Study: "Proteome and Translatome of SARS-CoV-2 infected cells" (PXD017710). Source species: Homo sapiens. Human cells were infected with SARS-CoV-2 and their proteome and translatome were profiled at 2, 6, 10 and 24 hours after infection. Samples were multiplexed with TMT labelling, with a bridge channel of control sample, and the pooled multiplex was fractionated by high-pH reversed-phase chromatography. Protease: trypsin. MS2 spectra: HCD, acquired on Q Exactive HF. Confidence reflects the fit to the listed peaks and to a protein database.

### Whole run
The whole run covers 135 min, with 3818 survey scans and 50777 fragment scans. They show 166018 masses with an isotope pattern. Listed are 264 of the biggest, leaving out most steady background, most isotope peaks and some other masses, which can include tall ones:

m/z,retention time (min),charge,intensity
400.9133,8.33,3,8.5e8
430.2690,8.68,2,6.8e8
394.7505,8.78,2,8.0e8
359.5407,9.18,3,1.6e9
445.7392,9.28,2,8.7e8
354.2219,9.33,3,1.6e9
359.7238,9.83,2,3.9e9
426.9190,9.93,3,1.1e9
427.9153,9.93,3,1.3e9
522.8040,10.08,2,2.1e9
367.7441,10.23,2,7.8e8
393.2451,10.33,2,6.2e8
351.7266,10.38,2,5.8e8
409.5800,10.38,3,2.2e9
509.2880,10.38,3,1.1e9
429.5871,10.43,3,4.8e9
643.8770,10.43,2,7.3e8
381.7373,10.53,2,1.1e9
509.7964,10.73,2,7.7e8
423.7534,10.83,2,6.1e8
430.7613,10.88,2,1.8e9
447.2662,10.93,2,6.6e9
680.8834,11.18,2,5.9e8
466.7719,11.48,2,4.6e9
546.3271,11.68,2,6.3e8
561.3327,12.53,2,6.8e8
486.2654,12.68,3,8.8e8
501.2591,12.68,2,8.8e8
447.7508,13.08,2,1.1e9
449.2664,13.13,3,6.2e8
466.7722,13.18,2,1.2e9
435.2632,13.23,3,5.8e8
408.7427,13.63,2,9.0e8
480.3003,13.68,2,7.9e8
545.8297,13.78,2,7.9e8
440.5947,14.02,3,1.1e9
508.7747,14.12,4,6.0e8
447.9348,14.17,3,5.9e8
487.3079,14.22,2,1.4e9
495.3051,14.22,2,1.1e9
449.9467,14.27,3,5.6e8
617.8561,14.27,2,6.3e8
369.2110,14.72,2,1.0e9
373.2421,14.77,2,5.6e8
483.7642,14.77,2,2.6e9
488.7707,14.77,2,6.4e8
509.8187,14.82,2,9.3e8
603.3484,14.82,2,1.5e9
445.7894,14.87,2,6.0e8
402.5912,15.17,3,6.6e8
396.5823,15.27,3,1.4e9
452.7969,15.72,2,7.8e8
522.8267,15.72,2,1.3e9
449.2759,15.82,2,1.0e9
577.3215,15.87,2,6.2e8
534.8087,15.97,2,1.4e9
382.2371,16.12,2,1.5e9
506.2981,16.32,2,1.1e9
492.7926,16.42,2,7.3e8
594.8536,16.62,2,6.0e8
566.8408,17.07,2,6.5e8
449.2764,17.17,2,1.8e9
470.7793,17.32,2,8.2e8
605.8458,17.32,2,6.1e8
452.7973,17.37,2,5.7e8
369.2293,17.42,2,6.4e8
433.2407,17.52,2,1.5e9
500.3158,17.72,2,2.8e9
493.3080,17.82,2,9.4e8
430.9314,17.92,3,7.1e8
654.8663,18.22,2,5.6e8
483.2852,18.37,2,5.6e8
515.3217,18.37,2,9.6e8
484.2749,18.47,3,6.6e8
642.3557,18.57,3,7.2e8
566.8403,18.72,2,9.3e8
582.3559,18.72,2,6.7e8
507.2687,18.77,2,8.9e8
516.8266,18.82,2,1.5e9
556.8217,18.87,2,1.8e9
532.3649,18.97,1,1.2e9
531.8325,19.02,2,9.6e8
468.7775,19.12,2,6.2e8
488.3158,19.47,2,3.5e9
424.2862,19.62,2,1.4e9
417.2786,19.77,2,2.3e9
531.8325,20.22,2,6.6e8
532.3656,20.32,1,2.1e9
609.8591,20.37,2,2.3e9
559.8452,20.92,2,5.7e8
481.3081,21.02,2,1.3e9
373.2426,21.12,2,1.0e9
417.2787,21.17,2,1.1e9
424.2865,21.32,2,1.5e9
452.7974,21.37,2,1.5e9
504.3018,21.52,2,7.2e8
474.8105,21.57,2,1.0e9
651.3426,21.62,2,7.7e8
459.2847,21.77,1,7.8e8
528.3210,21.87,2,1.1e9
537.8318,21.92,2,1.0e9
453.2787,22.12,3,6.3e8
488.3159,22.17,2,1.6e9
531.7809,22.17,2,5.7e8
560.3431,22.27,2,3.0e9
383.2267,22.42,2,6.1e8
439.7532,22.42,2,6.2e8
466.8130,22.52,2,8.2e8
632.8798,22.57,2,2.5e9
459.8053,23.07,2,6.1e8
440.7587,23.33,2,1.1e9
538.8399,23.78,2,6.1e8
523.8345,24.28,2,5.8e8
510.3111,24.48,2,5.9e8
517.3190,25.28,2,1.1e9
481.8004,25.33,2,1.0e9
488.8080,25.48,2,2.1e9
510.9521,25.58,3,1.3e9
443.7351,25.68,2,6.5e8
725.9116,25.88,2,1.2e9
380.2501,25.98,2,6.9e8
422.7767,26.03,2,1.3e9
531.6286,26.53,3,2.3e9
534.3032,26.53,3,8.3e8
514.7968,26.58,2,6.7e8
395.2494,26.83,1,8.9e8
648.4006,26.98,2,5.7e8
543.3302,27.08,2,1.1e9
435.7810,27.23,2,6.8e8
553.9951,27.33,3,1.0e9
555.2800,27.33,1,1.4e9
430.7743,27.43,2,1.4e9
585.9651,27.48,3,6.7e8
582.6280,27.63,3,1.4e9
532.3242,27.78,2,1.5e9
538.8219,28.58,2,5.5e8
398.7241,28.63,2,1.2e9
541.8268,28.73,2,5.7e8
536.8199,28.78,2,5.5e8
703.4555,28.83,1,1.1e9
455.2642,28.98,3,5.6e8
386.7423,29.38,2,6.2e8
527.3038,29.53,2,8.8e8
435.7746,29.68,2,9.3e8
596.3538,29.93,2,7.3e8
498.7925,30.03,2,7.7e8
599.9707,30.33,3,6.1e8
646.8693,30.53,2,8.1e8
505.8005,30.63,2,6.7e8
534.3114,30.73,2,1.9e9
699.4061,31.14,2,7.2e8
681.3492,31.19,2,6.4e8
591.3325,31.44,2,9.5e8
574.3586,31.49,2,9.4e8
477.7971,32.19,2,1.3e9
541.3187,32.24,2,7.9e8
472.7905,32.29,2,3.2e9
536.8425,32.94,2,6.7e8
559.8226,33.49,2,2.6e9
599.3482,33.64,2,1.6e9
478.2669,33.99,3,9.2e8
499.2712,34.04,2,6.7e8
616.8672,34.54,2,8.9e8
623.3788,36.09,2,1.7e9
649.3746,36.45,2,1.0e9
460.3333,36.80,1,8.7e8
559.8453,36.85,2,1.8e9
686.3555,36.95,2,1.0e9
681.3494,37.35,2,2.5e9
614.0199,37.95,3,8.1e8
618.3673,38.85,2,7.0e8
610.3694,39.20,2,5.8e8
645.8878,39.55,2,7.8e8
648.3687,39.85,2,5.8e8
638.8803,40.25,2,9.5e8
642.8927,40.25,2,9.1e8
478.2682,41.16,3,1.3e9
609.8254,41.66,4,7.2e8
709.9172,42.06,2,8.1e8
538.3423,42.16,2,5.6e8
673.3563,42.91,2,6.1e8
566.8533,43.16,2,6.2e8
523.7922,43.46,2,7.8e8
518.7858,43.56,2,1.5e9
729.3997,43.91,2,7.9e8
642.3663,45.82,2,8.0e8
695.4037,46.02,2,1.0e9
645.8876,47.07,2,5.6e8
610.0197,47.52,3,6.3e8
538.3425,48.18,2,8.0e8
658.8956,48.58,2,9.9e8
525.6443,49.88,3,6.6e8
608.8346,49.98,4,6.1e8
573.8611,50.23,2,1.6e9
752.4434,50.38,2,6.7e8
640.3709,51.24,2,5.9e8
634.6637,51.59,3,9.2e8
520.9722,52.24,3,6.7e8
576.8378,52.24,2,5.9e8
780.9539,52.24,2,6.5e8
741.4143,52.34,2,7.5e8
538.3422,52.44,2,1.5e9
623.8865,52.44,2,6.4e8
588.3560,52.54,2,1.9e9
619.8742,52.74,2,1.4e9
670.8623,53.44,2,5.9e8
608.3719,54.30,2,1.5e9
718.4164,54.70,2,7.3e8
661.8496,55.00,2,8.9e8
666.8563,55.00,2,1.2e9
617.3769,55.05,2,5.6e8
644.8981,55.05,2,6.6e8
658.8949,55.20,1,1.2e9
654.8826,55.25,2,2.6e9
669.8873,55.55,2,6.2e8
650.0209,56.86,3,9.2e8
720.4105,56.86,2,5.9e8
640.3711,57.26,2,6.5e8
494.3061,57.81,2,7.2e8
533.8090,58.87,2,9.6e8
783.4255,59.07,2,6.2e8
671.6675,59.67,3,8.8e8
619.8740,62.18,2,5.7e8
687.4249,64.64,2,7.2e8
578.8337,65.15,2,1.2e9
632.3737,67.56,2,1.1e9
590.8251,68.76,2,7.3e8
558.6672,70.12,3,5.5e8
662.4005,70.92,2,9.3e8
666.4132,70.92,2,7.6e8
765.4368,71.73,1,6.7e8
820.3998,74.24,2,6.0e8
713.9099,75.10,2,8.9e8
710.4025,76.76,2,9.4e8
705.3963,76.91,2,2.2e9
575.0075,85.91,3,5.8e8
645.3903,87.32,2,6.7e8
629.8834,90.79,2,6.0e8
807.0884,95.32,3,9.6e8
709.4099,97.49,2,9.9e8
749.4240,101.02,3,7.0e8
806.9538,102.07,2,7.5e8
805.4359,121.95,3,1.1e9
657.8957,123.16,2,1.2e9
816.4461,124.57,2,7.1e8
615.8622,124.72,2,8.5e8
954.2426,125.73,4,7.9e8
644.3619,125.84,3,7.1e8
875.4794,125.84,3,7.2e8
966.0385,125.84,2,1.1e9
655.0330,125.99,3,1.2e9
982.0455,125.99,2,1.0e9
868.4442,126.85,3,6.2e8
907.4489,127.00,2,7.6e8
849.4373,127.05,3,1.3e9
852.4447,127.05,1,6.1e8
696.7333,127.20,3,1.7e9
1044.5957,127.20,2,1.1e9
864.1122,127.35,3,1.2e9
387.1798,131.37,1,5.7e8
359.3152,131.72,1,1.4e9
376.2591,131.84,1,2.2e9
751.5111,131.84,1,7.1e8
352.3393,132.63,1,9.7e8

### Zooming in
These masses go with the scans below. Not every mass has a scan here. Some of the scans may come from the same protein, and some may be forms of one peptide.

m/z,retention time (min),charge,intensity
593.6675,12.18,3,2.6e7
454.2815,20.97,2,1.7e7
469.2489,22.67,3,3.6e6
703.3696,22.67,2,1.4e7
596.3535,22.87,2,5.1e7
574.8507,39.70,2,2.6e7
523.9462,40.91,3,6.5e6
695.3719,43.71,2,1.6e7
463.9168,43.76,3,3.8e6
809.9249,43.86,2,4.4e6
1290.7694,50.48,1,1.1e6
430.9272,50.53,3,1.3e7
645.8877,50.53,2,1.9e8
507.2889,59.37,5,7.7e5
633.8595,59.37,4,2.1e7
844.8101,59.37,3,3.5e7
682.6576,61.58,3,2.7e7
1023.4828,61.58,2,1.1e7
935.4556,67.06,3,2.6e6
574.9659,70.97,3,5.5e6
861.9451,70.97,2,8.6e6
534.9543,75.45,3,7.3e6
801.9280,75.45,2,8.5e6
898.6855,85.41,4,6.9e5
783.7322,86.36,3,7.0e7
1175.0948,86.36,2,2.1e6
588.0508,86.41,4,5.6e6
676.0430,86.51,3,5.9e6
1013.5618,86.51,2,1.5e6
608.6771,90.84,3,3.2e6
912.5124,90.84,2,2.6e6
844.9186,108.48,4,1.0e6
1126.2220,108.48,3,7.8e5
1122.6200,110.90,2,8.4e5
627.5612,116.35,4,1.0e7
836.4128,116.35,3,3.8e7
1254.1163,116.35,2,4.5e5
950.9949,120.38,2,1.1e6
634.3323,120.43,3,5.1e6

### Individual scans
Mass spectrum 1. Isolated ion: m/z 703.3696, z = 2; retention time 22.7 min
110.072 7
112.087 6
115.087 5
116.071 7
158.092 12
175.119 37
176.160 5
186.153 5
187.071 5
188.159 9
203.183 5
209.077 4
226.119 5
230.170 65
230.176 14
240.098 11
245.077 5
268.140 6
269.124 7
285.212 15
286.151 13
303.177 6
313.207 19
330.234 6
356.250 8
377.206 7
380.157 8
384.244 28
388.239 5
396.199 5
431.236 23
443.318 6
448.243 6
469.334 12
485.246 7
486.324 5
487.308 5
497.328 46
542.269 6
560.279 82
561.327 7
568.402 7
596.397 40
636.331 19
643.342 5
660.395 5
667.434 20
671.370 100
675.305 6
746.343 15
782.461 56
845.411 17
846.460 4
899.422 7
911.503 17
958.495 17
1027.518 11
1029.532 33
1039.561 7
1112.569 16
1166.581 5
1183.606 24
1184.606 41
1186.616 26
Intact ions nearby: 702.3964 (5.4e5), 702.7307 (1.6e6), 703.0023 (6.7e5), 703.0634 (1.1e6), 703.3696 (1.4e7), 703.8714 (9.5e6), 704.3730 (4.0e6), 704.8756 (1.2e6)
Interpreted peaks: y1 = 175.119 | y2 = 303.177 | y3 = 431.236 | y4 = 560.279 | y5 = 675.305 | y6 = 746.343 | y7 = 845.411 | y8 = 958.495 | y9 = 1029.532 | b1 = 377.206 | b2 = 448.243 | b3 = 561.327 | b4 = 660.395 | b6 = 846.460 | y1-NH3 = 158.092 | y2-NH3 = 286.151 | y4-H2O = 542.269 | b2-CH4SO = 384.244 | b3-CH4SO = 497.328 | b4-CH4SO = 596.397 | b5-CH4SO = 667.434 | b6-CH4SO = 782.461 | b7-CH4SO = 911.503 | b8-CH4SO = 1039.561 | p-CH4SO^2 = 671.370 | immonium R-NH3 = 112.087 | intact tag = 230.170
Best hit: (+229.16)-M(+15.99)ALVADEQQR [confident]

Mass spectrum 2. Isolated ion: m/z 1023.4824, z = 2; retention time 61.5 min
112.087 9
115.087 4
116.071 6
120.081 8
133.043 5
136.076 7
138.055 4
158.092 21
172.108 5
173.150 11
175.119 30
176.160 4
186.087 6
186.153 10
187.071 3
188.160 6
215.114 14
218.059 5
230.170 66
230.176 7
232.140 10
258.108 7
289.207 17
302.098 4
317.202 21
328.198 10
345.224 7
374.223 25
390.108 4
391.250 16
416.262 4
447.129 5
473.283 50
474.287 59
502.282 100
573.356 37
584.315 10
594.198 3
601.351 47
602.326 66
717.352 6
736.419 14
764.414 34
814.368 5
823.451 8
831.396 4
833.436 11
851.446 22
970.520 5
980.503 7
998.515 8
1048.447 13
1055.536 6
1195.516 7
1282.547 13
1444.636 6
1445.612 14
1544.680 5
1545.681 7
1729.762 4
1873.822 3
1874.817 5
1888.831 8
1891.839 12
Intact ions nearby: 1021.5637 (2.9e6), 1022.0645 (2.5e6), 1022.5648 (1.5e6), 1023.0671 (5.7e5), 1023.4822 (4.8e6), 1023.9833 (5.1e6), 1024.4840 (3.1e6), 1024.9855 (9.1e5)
Interpreted peaks: y1 = 175.119 | y2 = 232.140 | y3 = 345.224 | y4 = 416.262 | y5 = 473.283 | y6 = 602.326 | y7 = 717.352 | y8 = 831.396 | y10 = 1048.447 | y11 = 1195.516 | y12 = 1282.547 | y13 = 1445.612 | y14 = 1544.680 | y16 = 1729.762 | b1 = 317.202 | b2 = 374.223 | b3 = 502.282 | b4 = 601.351 | b5 = 764.414 | b6 = 851.446 | b7 = 998.515 | b8 = 1055.536 | b11 = 1444.636 | y1-NH3 = 158.092 | y2-NH3 = 215.114 | y3-NH3 = 328.198 | y8-NH3 = 814.368 | b6-H2O = 833.436 | b7-H2O = 980.503 | a1 = 289.207 | a3 = 474.287 | a4 = 573.356 | a5 = 736.419 | a6 = 823.451 | a7 = 970.520 | int. GQ = 186.087 | int. EG = 187.071 | int. GC(+57.02) = 218.059 | int. EGA = 258.108 | int. DEG = 302.098 | int. C(+57.02)ND = 390.108 | int. GC(+57.02)ND = 447.129 | immonium R-NH3 = 112.087 | immonium F = 120.081 | immonium C(cam) = 133.043 | immonium Y = 136.076 | intact tag = 230.170 | y14+i = 1545.681
Best hit: (+229.16)-SGQVYSFGC(+57.02)NDEGALGR [confident]

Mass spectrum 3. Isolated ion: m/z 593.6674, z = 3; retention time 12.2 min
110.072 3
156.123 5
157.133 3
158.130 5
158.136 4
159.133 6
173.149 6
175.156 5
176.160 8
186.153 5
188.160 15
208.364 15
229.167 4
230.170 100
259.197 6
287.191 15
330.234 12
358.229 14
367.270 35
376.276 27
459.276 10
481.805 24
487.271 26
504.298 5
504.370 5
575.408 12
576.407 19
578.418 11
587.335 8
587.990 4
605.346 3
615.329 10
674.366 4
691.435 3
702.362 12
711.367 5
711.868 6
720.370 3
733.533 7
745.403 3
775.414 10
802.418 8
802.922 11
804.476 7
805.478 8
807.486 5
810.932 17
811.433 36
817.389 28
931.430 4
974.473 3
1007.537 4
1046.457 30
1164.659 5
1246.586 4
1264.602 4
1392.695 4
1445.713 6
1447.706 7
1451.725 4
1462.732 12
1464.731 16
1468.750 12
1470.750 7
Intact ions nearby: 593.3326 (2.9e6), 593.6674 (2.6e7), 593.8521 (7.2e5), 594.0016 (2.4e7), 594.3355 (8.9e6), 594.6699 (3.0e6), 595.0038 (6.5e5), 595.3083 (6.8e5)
Interpreted peaks: y1 = 376.276 | y2 = 733.533 | y2^2 = 367.270 | y4^2 = 481.805 | y6 = 1164.659 | b1 = 287.191 | b2 = 358.229 | b3 = 487.271 | b4 = 615.329 | b5 = 702.362 | b6 = 817.389 | b7 = 931.430 | b8 = 1046.457 | a1 = 259.197 | a2 = 330.234 | a3 = 459.276 | a4 = 587.335 | a5 = 674.366 | p-NH3^3 = 587.990 | intact tag = 230.170
Best hit: (+229.16)-GAEQSDNDK(+229.16)K(+229.16) [confident]

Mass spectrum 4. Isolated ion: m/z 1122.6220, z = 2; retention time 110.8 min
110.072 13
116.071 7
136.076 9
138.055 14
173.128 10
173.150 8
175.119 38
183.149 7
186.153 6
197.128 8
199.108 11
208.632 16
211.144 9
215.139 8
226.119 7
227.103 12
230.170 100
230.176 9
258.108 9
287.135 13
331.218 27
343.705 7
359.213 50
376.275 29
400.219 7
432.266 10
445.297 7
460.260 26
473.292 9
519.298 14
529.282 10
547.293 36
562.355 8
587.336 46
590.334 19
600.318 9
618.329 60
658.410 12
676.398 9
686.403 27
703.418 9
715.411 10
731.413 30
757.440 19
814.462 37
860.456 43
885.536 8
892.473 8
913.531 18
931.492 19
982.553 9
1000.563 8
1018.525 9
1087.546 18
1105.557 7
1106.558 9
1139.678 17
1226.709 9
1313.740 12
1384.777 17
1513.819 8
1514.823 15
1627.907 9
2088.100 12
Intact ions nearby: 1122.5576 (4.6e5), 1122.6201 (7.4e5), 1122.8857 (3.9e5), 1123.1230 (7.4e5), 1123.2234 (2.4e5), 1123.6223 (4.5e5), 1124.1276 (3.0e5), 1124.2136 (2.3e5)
Interpreted peaks: y1 = 175.119 | y6 = 715.411 | y10 = 1139.678 | y11 = 1226.709 | y12 = 1313.740 | y13 = 1384.777 | y14 = 1513.819 | b1 = 359.213 | b2 = 460.260 | b3 = 547.293 | b4 = 618.329 | b5 = 731.413 | b6 = 860.456 | b7 = 931.492 | b8 = 1018.525 | b9 = 1105.557 | y2-NH3 = 287.135 | y3-NH3 = 400.219 | b3-H2O = 529.282 | b4-H2O = 600.318 | b9-H2O = 1087.546 | a1 = 331.218 | a2 = 432.266 | a3 = 519.298 | a4 = 590.334 | a5 = 703.418 | int. PL-CO = 183.149 | int. LT-H2O = 197.128 | int. PL = 211.144 | int. LT = 215.139 | intact tag = 230.170 | b9+i = 1106.558
Best hit: (+229.16)-ETSALEASSPLLTGQILER [confident]

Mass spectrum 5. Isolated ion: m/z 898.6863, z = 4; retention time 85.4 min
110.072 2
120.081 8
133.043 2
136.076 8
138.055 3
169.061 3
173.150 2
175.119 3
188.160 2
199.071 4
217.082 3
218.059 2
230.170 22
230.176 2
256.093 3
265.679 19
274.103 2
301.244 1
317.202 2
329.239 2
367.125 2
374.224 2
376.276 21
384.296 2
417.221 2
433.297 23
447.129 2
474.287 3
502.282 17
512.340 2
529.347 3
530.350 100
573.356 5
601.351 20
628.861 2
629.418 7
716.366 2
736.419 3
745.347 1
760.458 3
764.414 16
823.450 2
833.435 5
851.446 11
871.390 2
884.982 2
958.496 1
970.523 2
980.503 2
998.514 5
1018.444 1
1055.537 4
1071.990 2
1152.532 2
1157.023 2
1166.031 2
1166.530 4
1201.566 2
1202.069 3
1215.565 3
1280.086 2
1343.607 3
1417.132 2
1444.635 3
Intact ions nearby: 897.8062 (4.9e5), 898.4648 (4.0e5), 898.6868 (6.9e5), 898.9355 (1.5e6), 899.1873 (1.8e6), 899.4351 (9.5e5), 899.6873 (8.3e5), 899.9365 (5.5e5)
Against scan 2, this peptide measures about 1545.77 Da heavier. Recurring here: scan 2's b2, b3, b4, b5, b6, b7, b8 and b11.
Interpreted peaks: y1 = 376.276 | y2 = 433.297 | y3 = 530.350 | y3^2 = 265.679 | y4 = 629.418 | y5 = 760.458 | b1 = 317.202 | b2 = 374.224 | b3 = 502.282 | b4 = 601.351 | b5 = 764.414 | b6 = 851.446 | b7 = 998.514 | b8 = 1055.537 | b9 = 1215.565 | b11 = 1444.635 | b18^2 = 1071.990 | b20^2 = 1166.031 | b22^2 = 1280.086 | y3-H2O = 512.340 | y12-H2O^2 = 716.366 | b6-H2O = 833.435 | b7-H2O = 980.503 | b20-H2O^2 = 1157.023 | b24-NH3^2 = 1343.607 | a3 = 474.287 | a4 = 573.356 | a5 = 736.419 | a6 = 823.450 | a7 = 970.523 | int. DT-H2O = 199.071 | int. DT = 217.082 | int. GC(+57.02) = 218.059 | int. EGS-H2O = 256.093 | int. EGS = 274.103 | int. GC(+57.02)ND = 447.129 | immonium F = 120.081 | immonium C(cam) = 133.043 | immonium Y = 136.076 | intact tag = 230.170 | b20^2+i = 1166.530
Best hit: (+229.16)-SGQVYSFGC(+57.02)NDEGALGRDTSVEGSEMVPGK(+229.16) [confident]

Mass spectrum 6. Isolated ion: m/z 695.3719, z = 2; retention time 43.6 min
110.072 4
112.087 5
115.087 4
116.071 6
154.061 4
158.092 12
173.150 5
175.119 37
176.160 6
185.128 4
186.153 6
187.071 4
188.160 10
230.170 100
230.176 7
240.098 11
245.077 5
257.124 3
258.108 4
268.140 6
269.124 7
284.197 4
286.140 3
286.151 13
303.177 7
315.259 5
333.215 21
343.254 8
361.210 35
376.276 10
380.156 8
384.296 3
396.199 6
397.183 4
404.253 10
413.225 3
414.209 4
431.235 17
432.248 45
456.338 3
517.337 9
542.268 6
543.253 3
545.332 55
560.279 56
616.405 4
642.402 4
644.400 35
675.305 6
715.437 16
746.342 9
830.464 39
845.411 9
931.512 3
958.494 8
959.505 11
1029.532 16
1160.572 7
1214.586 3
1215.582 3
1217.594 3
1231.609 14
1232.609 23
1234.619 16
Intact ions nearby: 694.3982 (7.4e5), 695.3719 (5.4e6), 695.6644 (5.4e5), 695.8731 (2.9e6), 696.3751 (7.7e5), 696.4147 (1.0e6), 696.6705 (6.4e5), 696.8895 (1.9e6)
Relative to scan 1, the neutral mass is about 16.00 Da lighter. Shared peaks include scan 1's y2, y3, y4, y5, y6, y7, y8 and y9. Moved by the same mass: that scan's b1 to 361.210, b2 to 432.248, b3 to 545.332, b4 to 644.400, b6 to 830.464.
Interpreted peaks: y1 = 175.119 | y2 = 303.177 | y3 = 431.235 | y4 = 560.279 | y5 = 675.305 | y6 = 746.342 | y7 = 845.411 | y8 = 958.494 | y9 = 1029.532 | b1 = 361.210 | b2 = 432.248 | b3 = 545.332 | b4 = 644.400 | b5 = 715.437 | b6 = 830.464 | b7 = 959.505 | y1-NH3 = 158.092 | y2-NH3 = 286.151 | y3-H2O = 413.225 | y3-NH3 = 414.209 | y4-H2O = 542.268 | y4-NH3 = 543.253 | a1 = 333.215 | a2 = 404.253 | a3 = 517.337 | a4 = 616.405 | a7 = 931.512 | int. AL = 185.128 | int. AD = 187.071 | int. EQ-H2O = 240.098 | int. DE = 245.077 | int. QQ = 257.124 | int. EQ = 258.108 | int. ALV = 284.197 | int. VAD = 286.140 | immonium R-NH3 = 112.087 | intact tag = 230.170
Best hit: (+229.16)-MALVADEQQR [confident]

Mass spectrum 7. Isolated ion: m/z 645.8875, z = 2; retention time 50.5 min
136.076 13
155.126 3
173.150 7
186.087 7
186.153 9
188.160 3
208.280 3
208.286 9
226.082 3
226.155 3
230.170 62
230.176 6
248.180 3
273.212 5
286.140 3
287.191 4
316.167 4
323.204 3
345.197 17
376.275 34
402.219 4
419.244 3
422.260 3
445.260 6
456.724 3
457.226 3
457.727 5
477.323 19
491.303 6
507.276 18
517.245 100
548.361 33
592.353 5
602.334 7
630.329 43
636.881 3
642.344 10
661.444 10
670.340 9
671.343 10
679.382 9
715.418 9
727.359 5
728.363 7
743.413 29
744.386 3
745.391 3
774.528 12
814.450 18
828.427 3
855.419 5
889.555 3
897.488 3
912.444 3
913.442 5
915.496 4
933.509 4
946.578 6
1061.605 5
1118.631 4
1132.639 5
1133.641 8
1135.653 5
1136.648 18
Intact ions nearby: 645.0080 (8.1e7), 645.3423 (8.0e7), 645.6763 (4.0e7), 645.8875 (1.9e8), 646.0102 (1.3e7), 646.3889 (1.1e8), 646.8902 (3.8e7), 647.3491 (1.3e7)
Interpreted peaks: y1 = 376.275 | y2 = 477.323 | y3 = 548.361 | y4 = 661.444 | y5 = 774.528 | y6 = 889.555 | y7 = 946.578 | b1 = 345.197 | b2 = 402.219 | b3 = 517.245 | b4 = 630.329 | b5 = 743.413 | b6 = 814.450 | b7 = 915.496 | b7-H2O = 897.488 | a4 = 602.334 | a5 = 715.418 | p-H2O^2 = 636.881 | int. GDL = 286.140 | intact tag = 230.170
Best hit: (+229.16)-DGDLIATK(+229.16) [confident]
Another precursor seems to contribute: (+229.16)-GYGYGQGAGTLSTDK(+229.16) [z=3] - y2 = 491.303 | b3 = 507.276 | y3 = 592.353 | b4 = 670.340 | y4 = 679.382 | b5 = 727.359 | b6 = 855.419 | b7 = 912.444

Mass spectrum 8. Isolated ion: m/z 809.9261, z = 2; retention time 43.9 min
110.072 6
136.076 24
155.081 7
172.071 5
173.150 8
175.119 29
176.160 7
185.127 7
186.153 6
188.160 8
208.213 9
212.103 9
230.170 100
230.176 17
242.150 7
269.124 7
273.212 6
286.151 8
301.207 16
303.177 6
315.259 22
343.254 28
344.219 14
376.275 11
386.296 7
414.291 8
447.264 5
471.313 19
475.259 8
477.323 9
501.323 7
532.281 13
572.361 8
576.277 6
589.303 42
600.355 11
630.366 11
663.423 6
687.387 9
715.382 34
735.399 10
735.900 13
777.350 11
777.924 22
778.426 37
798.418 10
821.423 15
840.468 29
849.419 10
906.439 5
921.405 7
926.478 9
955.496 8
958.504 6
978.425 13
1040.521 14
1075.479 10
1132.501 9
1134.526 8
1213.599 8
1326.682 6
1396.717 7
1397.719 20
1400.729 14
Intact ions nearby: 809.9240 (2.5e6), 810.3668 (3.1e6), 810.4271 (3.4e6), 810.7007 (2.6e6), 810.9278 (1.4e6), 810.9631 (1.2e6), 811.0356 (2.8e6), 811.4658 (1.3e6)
Interpreted peaks: y1 = 175.119 | y2 = 303.177 | b1 = 343.254 | b2 = 471.313 | b3 = 600.355 | b4 = 715.382 | y2-NH3 = 286.151 | y7-CH4SO = 840.468 | y8-CH4SO = 955.496 | b5-CH4SO = 798.418 | b6-CH4SO = 926.478 | b7-CH4SO = 1040.521 | a1 = 315.259 | a3 = 572.361 | a4 = 687.387 | p-CH4SO^2 = 777.924 | intact tag = 230.170 | p-CH4SO^2+i = 778.426
Best hit: (+229.16)-LQEDM(+15.99)QNVLQR [confident]

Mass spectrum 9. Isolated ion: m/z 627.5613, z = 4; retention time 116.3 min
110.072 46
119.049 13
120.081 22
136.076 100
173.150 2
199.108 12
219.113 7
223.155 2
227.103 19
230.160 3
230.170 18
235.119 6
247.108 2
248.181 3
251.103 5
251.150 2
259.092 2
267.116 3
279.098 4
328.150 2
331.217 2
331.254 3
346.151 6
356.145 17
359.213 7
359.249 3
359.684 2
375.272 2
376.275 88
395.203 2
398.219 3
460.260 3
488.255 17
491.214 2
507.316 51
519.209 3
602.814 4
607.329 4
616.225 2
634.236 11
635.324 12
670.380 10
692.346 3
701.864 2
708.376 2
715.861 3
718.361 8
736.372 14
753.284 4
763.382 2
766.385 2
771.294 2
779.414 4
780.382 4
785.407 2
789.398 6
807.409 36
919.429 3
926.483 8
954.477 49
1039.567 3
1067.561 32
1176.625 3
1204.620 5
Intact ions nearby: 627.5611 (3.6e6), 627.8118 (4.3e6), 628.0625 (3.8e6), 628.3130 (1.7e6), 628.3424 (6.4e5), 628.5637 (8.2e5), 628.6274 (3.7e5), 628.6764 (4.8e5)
Interpreted peaks: y1 = 376.275 | y2 = 507.316 | y3 = 670.380 | y4 = 785.407 | b1 = 359.213 | b2 = 488.255 | b3 = 635.324 | b4 = 736.372 | b5 = 807.409 | b6 = 954.477 | b7 = 1067.561 | b8 = 1204.620 | b8^2 = 602.814 | b10^2 = 715.861 | b11^2 = 780.382 | b13^2 = 919.429 | y1-NH3 = 359.249 | b4-H2O = 718.361 | b5-H2O = 789.398 | a1 = 331.217 | a2 = 460.260 | a3 = 607.329 | a4 = 708.376 | a5 = 779.414 | a6 = 926.483 | a7 = 1039.567 | a8 = 1176.625 | int. PE-CO = 199.108 | int. AF = 219.113 | int. LH-CO = 223.155 | int. PE = 227.103 | int. HP = 235.119 | int. YD-CO = 251.103 | int. LH = 251.150 | int. EE = 259.092 | int. YD = 279.098 | int. PEE = 356.145 | int. FLH = 398.219 | int. PEEY = 519.209 | int. PEEYD = 634.236 | immonium H = 110.072 | immonium F = 120.081 | immonium Y = 136.076 | intact tag = 230.170
Best hit: (+229.16)-EEFTAFLHPEEYDYMK(+229.16) [confident]

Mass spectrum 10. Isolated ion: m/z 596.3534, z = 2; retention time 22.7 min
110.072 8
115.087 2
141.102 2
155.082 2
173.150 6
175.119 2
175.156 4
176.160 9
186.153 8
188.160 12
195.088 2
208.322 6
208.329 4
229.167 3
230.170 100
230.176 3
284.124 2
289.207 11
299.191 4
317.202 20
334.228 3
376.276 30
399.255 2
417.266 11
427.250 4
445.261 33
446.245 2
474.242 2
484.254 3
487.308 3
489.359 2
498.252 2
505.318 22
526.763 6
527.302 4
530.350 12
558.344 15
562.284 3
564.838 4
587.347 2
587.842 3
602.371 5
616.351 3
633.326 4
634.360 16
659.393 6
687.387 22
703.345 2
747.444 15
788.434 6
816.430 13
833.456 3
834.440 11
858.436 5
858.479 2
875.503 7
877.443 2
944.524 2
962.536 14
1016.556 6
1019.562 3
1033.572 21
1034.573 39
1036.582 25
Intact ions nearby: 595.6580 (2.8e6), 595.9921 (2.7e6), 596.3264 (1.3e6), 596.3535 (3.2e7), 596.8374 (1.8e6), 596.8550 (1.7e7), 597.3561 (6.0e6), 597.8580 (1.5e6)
Interpreted peaks: y1 = 376.276 | y2 = 505.318 | y3 = 634.360 | y4 = 747.444 | b3 = 445.261 | b4 = 558.344 | b5 = 687.387 | b6 = 816.430 | y2-H2O = 487.308 | y3-H2O = 616.351 | b3-H2O = 427.250 | a3 = 417.266 | a4 = 530.350 | a5 = 659.393 | a6 = 788.434 | p-H2O^2 = 587.347 | p-NH3^2 = 587.842 | intact tag = 230.170
Best hit: (+229.16)-GSALEEK(+229.16) [tentative]; (+229.16)-SGALEEK(+229.16) [doubtful]
Two adjacent residues could be the other way round.

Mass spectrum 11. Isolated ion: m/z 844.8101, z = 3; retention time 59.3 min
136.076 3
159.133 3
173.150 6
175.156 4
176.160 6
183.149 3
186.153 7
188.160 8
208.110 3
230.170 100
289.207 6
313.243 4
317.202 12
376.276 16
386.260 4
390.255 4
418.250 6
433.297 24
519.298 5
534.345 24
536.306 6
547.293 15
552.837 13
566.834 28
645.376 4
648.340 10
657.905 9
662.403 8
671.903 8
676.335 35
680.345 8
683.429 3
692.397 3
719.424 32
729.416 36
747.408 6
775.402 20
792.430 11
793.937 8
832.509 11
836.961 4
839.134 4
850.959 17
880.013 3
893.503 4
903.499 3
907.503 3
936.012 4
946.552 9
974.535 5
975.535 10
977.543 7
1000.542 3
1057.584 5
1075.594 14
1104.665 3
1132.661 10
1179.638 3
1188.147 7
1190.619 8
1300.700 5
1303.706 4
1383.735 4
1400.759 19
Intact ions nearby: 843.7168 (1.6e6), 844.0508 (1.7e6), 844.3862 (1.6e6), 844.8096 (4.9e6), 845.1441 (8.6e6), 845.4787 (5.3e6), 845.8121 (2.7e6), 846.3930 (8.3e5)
Interpreted peaks: y1 = 376.276 | y2 = 433.297 | y3 = 534.345 | y4 = 662.403 | y5 = 719.424 | y6 = 832.509 | y7 = 946.552 | y8 = 1075.594 | y9 = 1190.619 | y10 = 1303.706 | y11 = 1400.759 | b1 = 317.202 | b2 = 418.250 | b3 = 547.293 | b4 = 676.335 | b5 = 775.402 | b6 = 1132.661 | b6^2 = 566.834 | b8^2 = 671.903 | b9^2 = 729.416 | b10^2 = 793.937 | b11^2 = 850.959 | b12^2 = 907.503 | b13^2 = 936.012 | y4-NH3 = 645.376 | y8-H2O = 1057.584 | y11-NH3 = 1383.735 | a1 = 289.207 | a2 = 390.255 | a3 = 519.298 | a4 = 648.340 | a5 = 747.408 | a6 = 1104.665 | p-NH3^3 = 839.134 | int. EVK(+229.16)P = 683.429 | intact tag = 230.170
Best hit: (+229.16)-STEEVK(+229.16)PIDENLGQTGK(+229.16) [confident]

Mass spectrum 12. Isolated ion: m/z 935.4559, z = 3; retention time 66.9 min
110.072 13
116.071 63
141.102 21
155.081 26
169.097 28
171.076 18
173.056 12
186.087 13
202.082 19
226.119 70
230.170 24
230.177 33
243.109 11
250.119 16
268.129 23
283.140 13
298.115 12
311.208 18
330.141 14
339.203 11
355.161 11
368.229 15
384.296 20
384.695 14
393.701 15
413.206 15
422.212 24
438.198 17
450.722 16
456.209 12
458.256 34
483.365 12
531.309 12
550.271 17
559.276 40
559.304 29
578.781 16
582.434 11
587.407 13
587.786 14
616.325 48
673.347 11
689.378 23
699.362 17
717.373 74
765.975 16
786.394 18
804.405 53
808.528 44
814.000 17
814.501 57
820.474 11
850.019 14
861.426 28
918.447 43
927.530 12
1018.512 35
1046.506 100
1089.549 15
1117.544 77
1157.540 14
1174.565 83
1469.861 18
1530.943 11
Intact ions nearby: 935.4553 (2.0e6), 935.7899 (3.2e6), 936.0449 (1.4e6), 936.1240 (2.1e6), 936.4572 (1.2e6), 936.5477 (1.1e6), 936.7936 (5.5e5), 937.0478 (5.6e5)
Interpreted peaks: y1 = 116.071 | b3 = 458.256 | b4 = 559.304 | b5 = 616.325 | b6 = 717.373 | b7 = 804.405 | b8 = 861.426 | b9 = 918.447 | b10 = 1046.506 | b11 = 1117.544 | b12 = 1174.565 | y4-NH3 = 413.206 | b6-H2O = 699.362 | b7-H2O = 786.394 | b12-NH3 = 1157.540 | a4 = 531.309 | a6 = 689.378 | a10 = 1018.512 | a11 = 1089.549 | int. PA-CO = 141.102 | int. GP = 155.081 | int. PA = 169.097 | int. GQ = 186.087 | int. SN = 202.082 | int. AGP = 226.119 | int. GGQ = 243.109 | int. GPAG = 283.140 | int. GNTG = 330.141 | int. PAGL = 339.203 | intact tag = 230.170
Best hit: (+229.16)-GGNTGTSGGQAGPAGLSTPSTSTSNNSLP [fairly confident]

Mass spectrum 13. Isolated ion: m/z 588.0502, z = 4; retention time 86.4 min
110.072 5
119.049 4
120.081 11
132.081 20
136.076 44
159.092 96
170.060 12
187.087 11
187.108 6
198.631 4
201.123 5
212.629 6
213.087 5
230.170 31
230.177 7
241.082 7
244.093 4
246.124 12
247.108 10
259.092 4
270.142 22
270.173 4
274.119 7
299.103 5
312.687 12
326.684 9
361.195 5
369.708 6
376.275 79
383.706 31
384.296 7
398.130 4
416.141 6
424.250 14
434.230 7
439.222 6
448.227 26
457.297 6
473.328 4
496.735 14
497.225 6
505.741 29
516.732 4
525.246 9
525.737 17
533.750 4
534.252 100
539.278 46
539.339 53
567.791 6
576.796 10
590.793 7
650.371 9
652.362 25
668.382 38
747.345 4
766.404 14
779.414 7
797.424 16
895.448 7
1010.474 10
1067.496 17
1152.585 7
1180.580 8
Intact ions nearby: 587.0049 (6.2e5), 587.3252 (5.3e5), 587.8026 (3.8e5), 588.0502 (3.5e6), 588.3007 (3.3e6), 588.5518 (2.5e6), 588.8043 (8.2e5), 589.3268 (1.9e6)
Interpreted peaks: y1 = 376.275 | y2 = 539.339 | y2^2 = 270.173 | y3 = 668.382 | y4 = 797.424 | b2 = 424.250 | b2^2 = 212.629 | b3 = 539.278 | b3^2 = 270.142 | b4 = 652.362 | b4^2 = 326.684 | b5 = 766.404 | b5^2 = 383.706 | b6 = 895.448 | b6^2 = 448.227 | b7 = 1010.474 | b7^2 = 505.741 | b8 = 1067.496 | b8^2 = 534.252 | b9 = 1180.580 | b9^2 = 590.793 | y3-H2O = 650.371 | y4-H2O = 779.414 | y7-NH3 = 1152.585 | y7-NH3^2 = 576.796 | b6-H2O^2 = 439.222 | b7-H2O^2 = 496.735 | b7-NH3^2 = 497.225 | b8-H2O^2 = 525.246 | b8-NH3^2 = 525.737 | int. VS = 187.108 | int. EE-H2O = 241.082 | int. NE = 244.093 | int. SW-CO = 246.124 | int. EE = 259.092 | int. SW = 274.119 | int. NEDG = 416.141 | immonium H = 110.072 | immonium Y = 136.076 | immonium W = 159.092 | intact tag = 230.170
Best hit: (+229.16)-GHDLNEDGLVSWEEYK(+229.16) [confident]

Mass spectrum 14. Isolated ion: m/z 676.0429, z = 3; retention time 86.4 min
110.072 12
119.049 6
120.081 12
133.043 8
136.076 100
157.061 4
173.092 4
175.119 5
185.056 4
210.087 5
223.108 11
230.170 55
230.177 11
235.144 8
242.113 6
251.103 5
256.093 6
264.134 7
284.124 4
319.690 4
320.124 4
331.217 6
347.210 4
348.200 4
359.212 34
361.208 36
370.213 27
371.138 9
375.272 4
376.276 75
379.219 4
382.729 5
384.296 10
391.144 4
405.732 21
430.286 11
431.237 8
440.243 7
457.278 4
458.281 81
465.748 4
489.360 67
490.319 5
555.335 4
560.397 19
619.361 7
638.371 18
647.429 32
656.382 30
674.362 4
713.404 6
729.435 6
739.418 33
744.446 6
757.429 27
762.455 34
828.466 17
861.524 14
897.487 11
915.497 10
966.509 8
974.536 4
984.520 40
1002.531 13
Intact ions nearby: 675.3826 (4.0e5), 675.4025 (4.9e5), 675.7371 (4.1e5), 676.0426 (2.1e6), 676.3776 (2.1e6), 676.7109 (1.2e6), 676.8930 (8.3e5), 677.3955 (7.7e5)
Interpreted peaks: y1 = 376.276 | y2 = 489.360 | y3 = 560.397 | y4 = 647.429 | y5 = 762.455 | y6 = 861.524 | b1 = 359.212 | b2 = 458.281 | b3 = 555.335 | b4 = 656.382 | b5 = 757.429 | b6 = 828.466 | b7 = 915.497 | b8 = 1002.531 | y5-H2O = 744.446 | b4-H2O = 638.371 | b5-H2O = 739.418 | b7-H2O = 897.487 | b8-H2O = 984.520 | a1 = 331.217 | a2 = 430.286 | a5 = 729.435 | a8 = 974.536 | int. TA = 173.092 | int. SY-CO = 223.108 | int. SY = 251.103 | immonium Y = 136.076 | intact tag = 230.170
Best hit: (+229.16)-EVPTTASSYVDSALK(+229.16) [confident]

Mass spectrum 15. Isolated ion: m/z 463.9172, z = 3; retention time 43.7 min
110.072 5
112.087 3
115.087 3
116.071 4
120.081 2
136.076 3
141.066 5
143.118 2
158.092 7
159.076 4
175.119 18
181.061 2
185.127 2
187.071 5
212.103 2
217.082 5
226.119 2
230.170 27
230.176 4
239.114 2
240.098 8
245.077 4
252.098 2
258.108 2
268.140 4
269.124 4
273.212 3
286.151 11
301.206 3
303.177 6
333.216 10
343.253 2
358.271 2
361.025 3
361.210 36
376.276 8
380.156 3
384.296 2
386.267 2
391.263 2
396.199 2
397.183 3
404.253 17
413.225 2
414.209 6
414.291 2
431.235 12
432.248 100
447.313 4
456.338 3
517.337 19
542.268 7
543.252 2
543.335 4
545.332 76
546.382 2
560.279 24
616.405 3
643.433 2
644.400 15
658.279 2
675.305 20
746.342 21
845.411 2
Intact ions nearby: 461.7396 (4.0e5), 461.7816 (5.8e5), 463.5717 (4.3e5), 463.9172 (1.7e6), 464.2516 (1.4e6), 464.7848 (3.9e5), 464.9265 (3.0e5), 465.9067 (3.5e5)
The same neutral mass as scan 6, at another charge and at about the same time. Recurring here: scan 6's b4, y1, y2, y3, y4, y5, y6 and y7.
Interpreted peaks: y1 = 175.119 | y2 = 303.177 | y3 = 431.235 | y4 = 560.279 | y5 = 675.305 | y6 = 746.342 | y7 = 845.411 | b1 = 361.210 | b2 = 432.248 | b3 = 545.332 | b4 = 644.400 | y1-NH3 = 158.092 | y2-NH3 = 286.151 | y3-H2O = 413.225 | y3-NH3 = 414.209 | y4-H2O = 542.268 | y4-NH3 = 543.252 | y5-NH3 = 658.279 | a1 = 333.216 | a2 = 404.253 | a3 = 517.337 | a4 = 616.405 | int. AD-CO = 159.076 | int. AL = 185.127 | int. AD = 187.071 | int. DE-CO = 217.082 | int. EQ-H2O = 240.098 | int. DE = 245.077 | int. EQ = 258.108 | immonium R-NH3 = 112.087 | intact tag = 230.170
Best hit: (+229.16)-MALVADEQQR [confident]

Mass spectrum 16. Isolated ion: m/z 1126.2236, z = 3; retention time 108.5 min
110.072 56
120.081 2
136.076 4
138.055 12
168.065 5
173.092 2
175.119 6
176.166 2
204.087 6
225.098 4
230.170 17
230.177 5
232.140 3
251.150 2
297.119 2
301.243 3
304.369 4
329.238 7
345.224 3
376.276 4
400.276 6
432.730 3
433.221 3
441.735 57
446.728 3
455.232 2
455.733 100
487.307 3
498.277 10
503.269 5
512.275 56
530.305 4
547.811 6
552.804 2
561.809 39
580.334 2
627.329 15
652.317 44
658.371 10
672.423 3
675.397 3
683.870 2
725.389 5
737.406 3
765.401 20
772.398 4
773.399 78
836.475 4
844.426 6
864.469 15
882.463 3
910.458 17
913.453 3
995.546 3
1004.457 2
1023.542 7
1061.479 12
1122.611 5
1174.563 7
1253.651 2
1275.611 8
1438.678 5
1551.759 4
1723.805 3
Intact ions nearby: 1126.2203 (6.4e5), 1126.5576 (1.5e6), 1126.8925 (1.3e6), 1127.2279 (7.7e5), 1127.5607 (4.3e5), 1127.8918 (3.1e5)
Interpreted peaks: y1 = 175.119 | y2 = 232.140 | y3 = 345.224 | y5 = 530.305 | y8 = 844.426 | y9 = 1004.457 | y10 = 1061.479 | y11 = 1174.563 | y12 = 1275.611 | y13 = 1438.678 | y14 = 1551.759 | y16 = 1723.805 | b1 = 329.238 | b2 = 400.276 | b3 = 487.307 | b5 = 658.371 | b6 = 773.399 | b7 = 910.458 | b7^2 = 455.733 | b8 = 1023.542 | b8^2 = 512.275 | b9 = 1122.611 | b9^2 = 561.809 | b10 = 1253.651 | b10^2 = 627.329 | b11^2 = 683.870 | b16^2 = 913.453 | b7-H2O^2 = 446.728 | b8-H2O^2 = 503.269 | b9-H2O^2 = 552.804 | b12-H2O^2 = 725.389 | a1 = 301.243 | a7 = 882.463 | a8 = 995.546 | int. TA = 173.092 | int. HL = 251.150 | immonium H = 110.072 | immonium Y = 136.076 | intact tag = 230.170
Best hit: (+229.16)-VASGNDHLVMLTADGDLYTLGC(+57.02)GEQGQLGR [confident]

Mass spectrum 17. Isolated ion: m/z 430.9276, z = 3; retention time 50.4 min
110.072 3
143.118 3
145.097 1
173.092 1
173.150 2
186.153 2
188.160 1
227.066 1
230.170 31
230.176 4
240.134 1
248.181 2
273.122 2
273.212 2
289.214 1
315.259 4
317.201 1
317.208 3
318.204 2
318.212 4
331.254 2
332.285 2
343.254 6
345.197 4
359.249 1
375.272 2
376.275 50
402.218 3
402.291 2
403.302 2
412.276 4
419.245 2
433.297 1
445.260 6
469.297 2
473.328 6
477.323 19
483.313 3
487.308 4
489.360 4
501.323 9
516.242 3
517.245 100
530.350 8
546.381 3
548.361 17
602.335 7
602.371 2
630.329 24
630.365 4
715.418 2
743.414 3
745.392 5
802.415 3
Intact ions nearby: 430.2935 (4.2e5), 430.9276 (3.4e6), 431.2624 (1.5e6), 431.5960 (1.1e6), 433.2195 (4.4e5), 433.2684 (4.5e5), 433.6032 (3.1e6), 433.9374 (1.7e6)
Same neutral mass as scan 7, in a different charge state and at about the same time. Recurring here: that scan's b1, b2, b3, b4, b5, y1, y2 and y3.
Interpreted peaks: y1 = 376.275 | y2 = 477.323 | y3 = 548.361 | b1 = 345.197 | b2 = 402.218 | b3 = 517.245 | b4 = 630.329 | b5 = 743.414 | y1-NH3 = 359.249 | y3-H2O = 530.350 | a1 = 317.201 | a4 = 602.335 | a5 = 715.418 | int. AT-CO = 145.097 | int. AT = 173.092 | intact tag = 230.170
Best hit: (+229.16)-DGDLIATK(+229.16) [confident]

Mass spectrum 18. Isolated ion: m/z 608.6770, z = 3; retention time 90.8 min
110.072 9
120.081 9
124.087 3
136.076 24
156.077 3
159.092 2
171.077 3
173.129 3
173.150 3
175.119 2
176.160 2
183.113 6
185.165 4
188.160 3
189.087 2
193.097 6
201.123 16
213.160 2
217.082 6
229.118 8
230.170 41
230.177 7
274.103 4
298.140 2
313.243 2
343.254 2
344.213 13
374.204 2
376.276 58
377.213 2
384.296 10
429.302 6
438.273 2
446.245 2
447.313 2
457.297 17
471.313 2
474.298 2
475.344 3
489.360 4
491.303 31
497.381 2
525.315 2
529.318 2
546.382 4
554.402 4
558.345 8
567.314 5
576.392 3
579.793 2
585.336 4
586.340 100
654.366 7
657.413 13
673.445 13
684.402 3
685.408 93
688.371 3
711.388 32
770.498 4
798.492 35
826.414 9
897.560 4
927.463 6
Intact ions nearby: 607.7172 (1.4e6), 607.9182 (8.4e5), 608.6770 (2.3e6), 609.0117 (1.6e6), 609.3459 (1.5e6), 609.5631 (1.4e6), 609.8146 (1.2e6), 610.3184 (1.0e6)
Interpreted peaks: y1 = 376.276 | y2 = 491.303 | y3 = 654.366 | y4 = 711.388 | y5 = 826.414 | y6 = 927.463 | b1 = 344.213 | b2 = 457.297 | b3 = 586.340 | b4 = 685.408 | b5 = 798.492 | b6 = 897.560 | a2 = 429.302 | a3 = 558.345 | a4 = 657.413 | a5 = 770.498 | int. VT-CO = 173.129 | int. VT-H2O = 183.113 | int. VI-CO = 185.165 | int. TN(+0.98)-CO = 189.087 | int. VT = 201.123 | int. VI = 213.160 | int. TN(+0.98) = 217.082 | int. EV = 229.118 | int. TN(+0.98)G = 274.103 | immonium Y = 136.076 | intact tag = 230.170
Best hit: (+229.16)-NLEVIVTN(+0.98)GYDK(+229.16) [confident]

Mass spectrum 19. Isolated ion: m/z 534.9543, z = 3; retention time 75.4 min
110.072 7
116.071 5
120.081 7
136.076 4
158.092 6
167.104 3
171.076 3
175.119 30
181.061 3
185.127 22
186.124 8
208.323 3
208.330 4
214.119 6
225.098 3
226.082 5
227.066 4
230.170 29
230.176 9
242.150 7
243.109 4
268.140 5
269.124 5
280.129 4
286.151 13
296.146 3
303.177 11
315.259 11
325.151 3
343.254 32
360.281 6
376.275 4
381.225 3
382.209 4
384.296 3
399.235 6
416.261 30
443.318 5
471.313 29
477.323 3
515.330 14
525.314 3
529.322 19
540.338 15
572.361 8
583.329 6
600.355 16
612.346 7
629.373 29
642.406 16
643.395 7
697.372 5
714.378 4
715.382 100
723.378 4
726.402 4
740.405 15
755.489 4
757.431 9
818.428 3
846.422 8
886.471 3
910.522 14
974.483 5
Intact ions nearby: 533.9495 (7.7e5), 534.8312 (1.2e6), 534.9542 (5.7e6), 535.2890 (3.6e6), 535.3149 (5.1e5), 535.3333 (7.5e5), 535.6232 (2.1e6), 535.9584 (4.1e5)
Against scan 8, the neutral mass is about 16.00 Da lighter. The peaks in common include that scan's b1, b2, b3, b4, y1 and y2.
Interpreted peaks: y1 = 175.119 | y2 = 303.177 | y3 = 416.261 | y4 = 515.330 | y5 = 629.373 | y6 = 757.431 | b1 = 343.254 | b2 = 471.313 | b3 = 600.355 | b4 = 715.382 | b5 = 846.422 | b6 = 974.483 | y1-NH3 = 158.092 | y2-NH3 = 286.151 | y3-NH3 = 399.235 | y5-NH3 = 612.346 | y6-NH3 = 740.405 | b3-NH3 = 583.329 | b4-H2O = 697.372 | a1 = 315.259 | a2 = 443.318 | a3 = 572.361 | a5 = 818.428 | int. NV-CO = 186.124 | int. NV = 214.119 | int. LQ = 242.150 | int. QN = 243.109 | intact tag = 230.170
Best hit: (+229.16)-LQEDMQNVLQR [confident]

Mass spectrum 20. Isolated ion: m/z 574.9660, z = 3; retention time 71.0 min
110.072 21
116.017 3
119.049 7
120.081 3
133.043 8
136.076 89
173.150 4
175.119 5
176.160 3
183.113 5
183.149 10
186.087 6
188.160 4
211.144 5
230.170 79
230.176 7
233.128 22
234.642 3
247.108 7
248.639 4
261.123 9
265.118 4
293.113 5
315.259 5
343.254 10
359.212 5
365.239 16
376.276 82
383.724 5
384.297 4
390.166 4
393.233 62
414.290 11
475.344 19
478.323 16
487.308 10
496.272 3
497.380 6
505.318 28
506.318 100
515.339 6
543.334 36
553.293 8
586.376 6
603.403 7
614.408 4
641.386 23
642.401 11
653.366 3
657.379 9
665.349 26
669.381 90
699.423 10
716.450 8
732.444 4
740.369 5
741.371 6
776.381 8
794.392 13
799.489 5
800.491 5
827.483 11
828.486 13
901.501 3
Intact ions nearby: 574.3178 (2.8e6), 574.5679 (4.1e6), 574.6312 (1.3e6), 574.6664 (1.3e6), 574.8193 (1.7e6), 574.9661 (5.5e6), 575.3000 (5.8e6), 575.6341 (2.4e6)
Interpreted peaks: y1 = 376.276 | y2 = 505.318 | y3 = 665.349 | y4 = 794.392 | b1 = 393.233 | b2 = 506.318 | b3 = 669.381 | y2-H2O = 487.308 | y4-H2O = 776.381 | a1 = 365.239 | a2 = 478.323 | a3 = 641.386 | int. YP-CO = 233.128 | int. YP = 261.123 | int. YE-CO = 265.118 | int. YE = 293.113 | int. PYE = 390.166 | immonium C(cam) = 133.043 | immonium Y = 136.076 | intact tag = 230.170
Best hit: (+229.16)-YLYPYEC(+57.02)EK(+229.16) [confident]
Another precursor seems to contribute: (+229.16)-LAEVGQYEQVK(+229.16) [z=3] - b2 = 414.290 | y2 = 475.344 | b3 = 543.334 | y3 = 603.403 | b4 = 642.401 | b5 = 699.423 | y4 = 732.444 | b6 = 827.483

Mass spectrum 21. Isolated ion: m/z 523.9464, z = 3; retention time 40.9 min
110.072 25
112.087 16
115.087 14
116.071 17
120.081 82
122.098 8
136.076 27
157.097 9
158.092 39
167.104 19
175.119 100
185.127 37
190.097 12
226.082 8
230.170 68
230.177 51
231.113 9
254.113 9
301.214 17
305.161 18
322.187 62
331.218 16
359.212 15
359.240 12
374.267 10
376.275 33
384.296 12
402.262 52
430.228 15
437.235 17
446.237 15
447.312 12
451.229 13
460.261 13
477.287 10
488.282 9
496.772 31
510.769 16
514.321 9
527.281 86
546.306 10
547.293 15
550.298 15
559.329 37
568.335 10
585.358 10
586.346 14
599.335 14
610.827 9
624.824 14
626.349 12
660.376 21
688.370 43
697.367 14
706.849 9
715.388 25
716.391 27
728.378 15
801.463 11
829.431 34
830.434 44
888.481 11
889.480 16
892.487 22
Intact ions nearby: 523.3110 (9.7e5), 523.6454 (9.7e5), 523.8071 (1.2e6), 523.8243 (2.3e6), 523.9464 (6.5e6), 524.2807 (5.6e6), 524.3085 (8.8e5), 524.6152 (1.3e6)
Interpreted peaks: y1 = 175.119 | y2 = 322.187 | y3 = 451.229 | y4 = 550.298 | y5 = 697.367 | b1 = 331.218 | b2 = 460.261 | b5^2 = 437.235 | b6^2 = 510.769 | b8^2 = 624.824 | y1-NH3 = 158.092 | y2-NH3 = 305.161 | b3-NH3 = 599.335 | b4-NH3 = 728.378 | immonium R-NH3 = 112.087 | immonium F = 120.081 | intact tag = 230.170
Best hit: (+229.16)-TEREQFVEFR [confident]

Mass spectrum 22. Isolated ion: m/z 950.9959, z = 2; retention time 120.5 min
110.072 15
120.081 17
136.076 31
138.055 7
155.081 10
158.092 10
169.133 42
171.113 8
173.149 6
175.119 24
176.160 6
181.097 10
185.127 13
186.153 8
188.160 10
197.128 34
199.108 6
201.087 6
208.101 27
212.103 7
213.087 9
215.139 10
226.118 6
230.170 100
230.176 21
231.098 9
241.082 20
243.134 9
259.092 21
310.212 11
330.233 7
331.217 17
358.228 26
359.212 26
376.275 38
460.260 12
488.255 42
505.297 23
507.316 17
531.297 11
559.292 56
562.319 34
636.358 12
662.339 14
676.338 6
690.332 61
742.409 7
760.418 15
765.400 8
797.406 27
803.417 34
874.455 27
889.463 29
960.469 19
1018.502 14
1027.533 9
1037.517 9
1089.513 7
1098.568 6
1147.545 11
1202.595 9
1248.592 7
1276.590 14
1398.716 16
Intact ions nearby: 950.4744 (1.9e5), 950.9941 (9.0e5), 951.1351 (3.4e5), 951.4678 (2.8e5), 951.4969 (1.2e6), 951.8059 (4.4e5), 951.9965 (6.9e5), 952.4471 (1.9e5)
Interpreted peaks: y1 = 376.275 | y2 = 507.316 | y3 = 636.358 | y4 = 765.400 | y6 = 1027.533 | y7 = 1098.568 | b1 = 359.212 | b2 = 488.255 | b3 = 559.292 | b4 = 690.332 | b5 = 803.417 | b6 = 874.455 | b7 = 1037.517 | a1 = 331.217 | a2 = 460.260 | a3 = 531.297 | a4 = 662.339 | immonium Y = 136.076 | intact tag = 230.170
Best hit: (+229.16)-EEAMIAYVEEMK(+229.16) [confident]

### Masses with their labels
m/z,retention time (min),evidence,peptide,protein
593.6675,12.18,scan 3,(+229.16)-GAEQSDNDK(+229.16)K(+229.16),ACBD5
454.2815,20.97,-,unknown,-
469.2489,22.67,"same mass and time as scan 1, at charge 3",(+229.16)-M(+15.99)ALVADEQQR,ARID3A
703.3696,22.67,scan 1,(+229.16)-M(+15.99)ALVADEQQR,ARID3A
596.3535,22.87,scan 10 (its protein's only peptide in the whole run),(+229.16)-GSALEEK(+229.16) (uncertain),"TNFSF13B, if the peptide is right (rests on one peptide)"
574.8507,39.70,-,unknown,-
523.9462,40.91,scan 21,(+229.16)-TEREQFVEFR,CALU
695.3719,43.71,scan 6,(+229.16)-MALVADEQQR,ARID3A
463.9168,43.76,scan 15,(+229.16)-MALVADEQQR,ARID3A
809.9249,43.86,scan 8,(+229.16)-LQEDM(+15.99)QNVLQR,ACBD5
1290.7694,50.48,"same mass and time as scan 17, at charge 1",(+229.16)-DGDLIATK(+229.16),CALU
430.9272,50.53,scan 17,(+229.16)-DGDLIATK(+229.16),CALU
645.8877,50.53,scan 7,(+229.16)-DGDLIATK(+229.16),CALU
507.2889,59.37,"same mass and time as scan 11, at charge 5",(+229.16)-STEEVK(+229.16)PIDENLGQTGK(+229.16),ACBD5
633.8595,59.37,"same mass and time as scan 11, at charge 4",(+229.16)-STEEVK(+229.16)PIDENLGQTGK(+229.16),ACBD5
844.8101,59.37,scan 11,(+229.16)-STEEVK(+229.16)PIDENLGQTGK(+229.16),ACBD5
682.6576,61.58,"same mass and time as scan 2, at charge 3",(+229.16)-SGQVYSFGC(+57.02)NDEGALGR,RCC1
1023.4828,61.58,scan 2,(+229.16)-SGQVYSFGC(+57.02)NDEGALGR,RCC1
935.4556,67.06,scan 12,(+229.16)-GGNTGTSGGQAGPAGLSTPSTSTSNNSLP,ARID3A
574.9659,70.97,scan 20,(+229.16)-YLYPYEC(+57.02)EK(+229.16),ARID3A
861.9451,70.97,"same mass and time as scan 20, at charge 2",(+229.16)-YLYPYEC(+57.02)EK(+229.16),ARID3A
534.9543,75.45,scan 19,(+229.16)-LQEDMQNVLQR,ACBD5
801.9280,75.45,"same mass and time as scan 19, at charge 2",(+229.16)-LQEDMQNVLQR,ACBD5
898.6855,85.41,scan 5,(+229.16)-SGQVYSFGC(+57.02)NDEGALGRDTSVEGSEMVPGK(+229.16),RCC1
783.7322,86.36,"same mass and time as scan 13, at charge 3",(+229.16)-GHDLNEDGLVSWEEYK(+229.16),CALU
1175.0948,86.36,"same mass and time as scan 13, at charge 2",(+229.16)-GHDLNEDGLVSWEEYK(+229.16),CALU
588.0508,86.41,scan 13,(+229.16)-GHDLNEDGLVSWEEYK(+229.16),CALU
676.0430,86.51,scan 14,(+229.16)-EVPTTASSYVDSALK(+229.16),COG2
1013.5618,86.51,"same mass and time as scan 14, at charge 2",(+229.16)-EVPTTASSYVDSALK(+229.16),COG2
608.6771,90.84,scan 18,(+229.16)-NLEVIVTN(+0.98)GYDK(+229.16),ACBD5
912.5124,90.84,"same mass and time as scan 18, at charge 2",(+229.16)-NLEVIVTN(+0.98)GYDK(+229.16),ACBD5
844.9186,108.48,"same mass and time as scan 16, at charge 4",(+229.16)-VASGNDHLVMLTADGDLYTLGC(+57.02)GEQGQLGR,RCC1
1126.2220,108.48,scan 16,(+229.16)-VASGNDHLVMLTADGDLYTLGC(+57.02)GEQGQLGR,RCC1
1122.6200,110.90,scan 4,(+229.16)-ETSALEASSPLLTGQILER,COG2
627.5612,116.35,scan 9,(+229.16)-EEFTAFLHPEEYDYMK(+229.16),CALU
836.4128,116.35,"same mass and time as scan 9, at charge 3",(+229.16)-EEFTAFLHPEEYDYMK(+229.16),CALU
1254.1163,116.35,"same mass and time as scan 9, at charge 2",(+229.16)-EEFTAFLHPEEYDYMK(+229.16),CALU
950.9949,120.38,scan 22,(+229.16)-EEAMIAYVEEMK(+229.16),ACBD5
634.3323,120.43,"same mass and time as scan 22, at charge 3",(+229.16)-EEAMIAYVEEMK(+229.16),ACBD5

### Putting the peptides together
- Scans 1, 6, 12, 15 and 20: 3 peptides of AT-rich interactive domain-containing protein 3A (ARID3A, Q99856). These scans cover residues 321-329, 463-472 and 565-593 of its 593 residues.
- Scans 2, 5 and 16: 3 peptides of Regulator of chromosome condensation (RCC1, P18754). These scans cover residues 85-114 and 177-206 of its 421 residues.
- Scans 3, 8, 11, 18, 19 and 22: 5 peptides of Acyl-CoA-binding domain-containing protein 5 (ACBD5, Q5T8D3). These scans cover residues 111-122, 211-220, 230-241, 262-278 and 456-466 of its 534 residues.
- Scans 4 and 14: 2 peptides of Conserved oligomeric Golgi complex subunit 2 (COG2, Q14746). These scans cover residues 154-172 and 599-613 of its 738 residues.
- Scans 7, 9, 13, 17 and 21: 4 peptides of Calumenin (CALU, O43852). These scans cover residues 115-130, 166-189 and 232-241 of its 315 residues.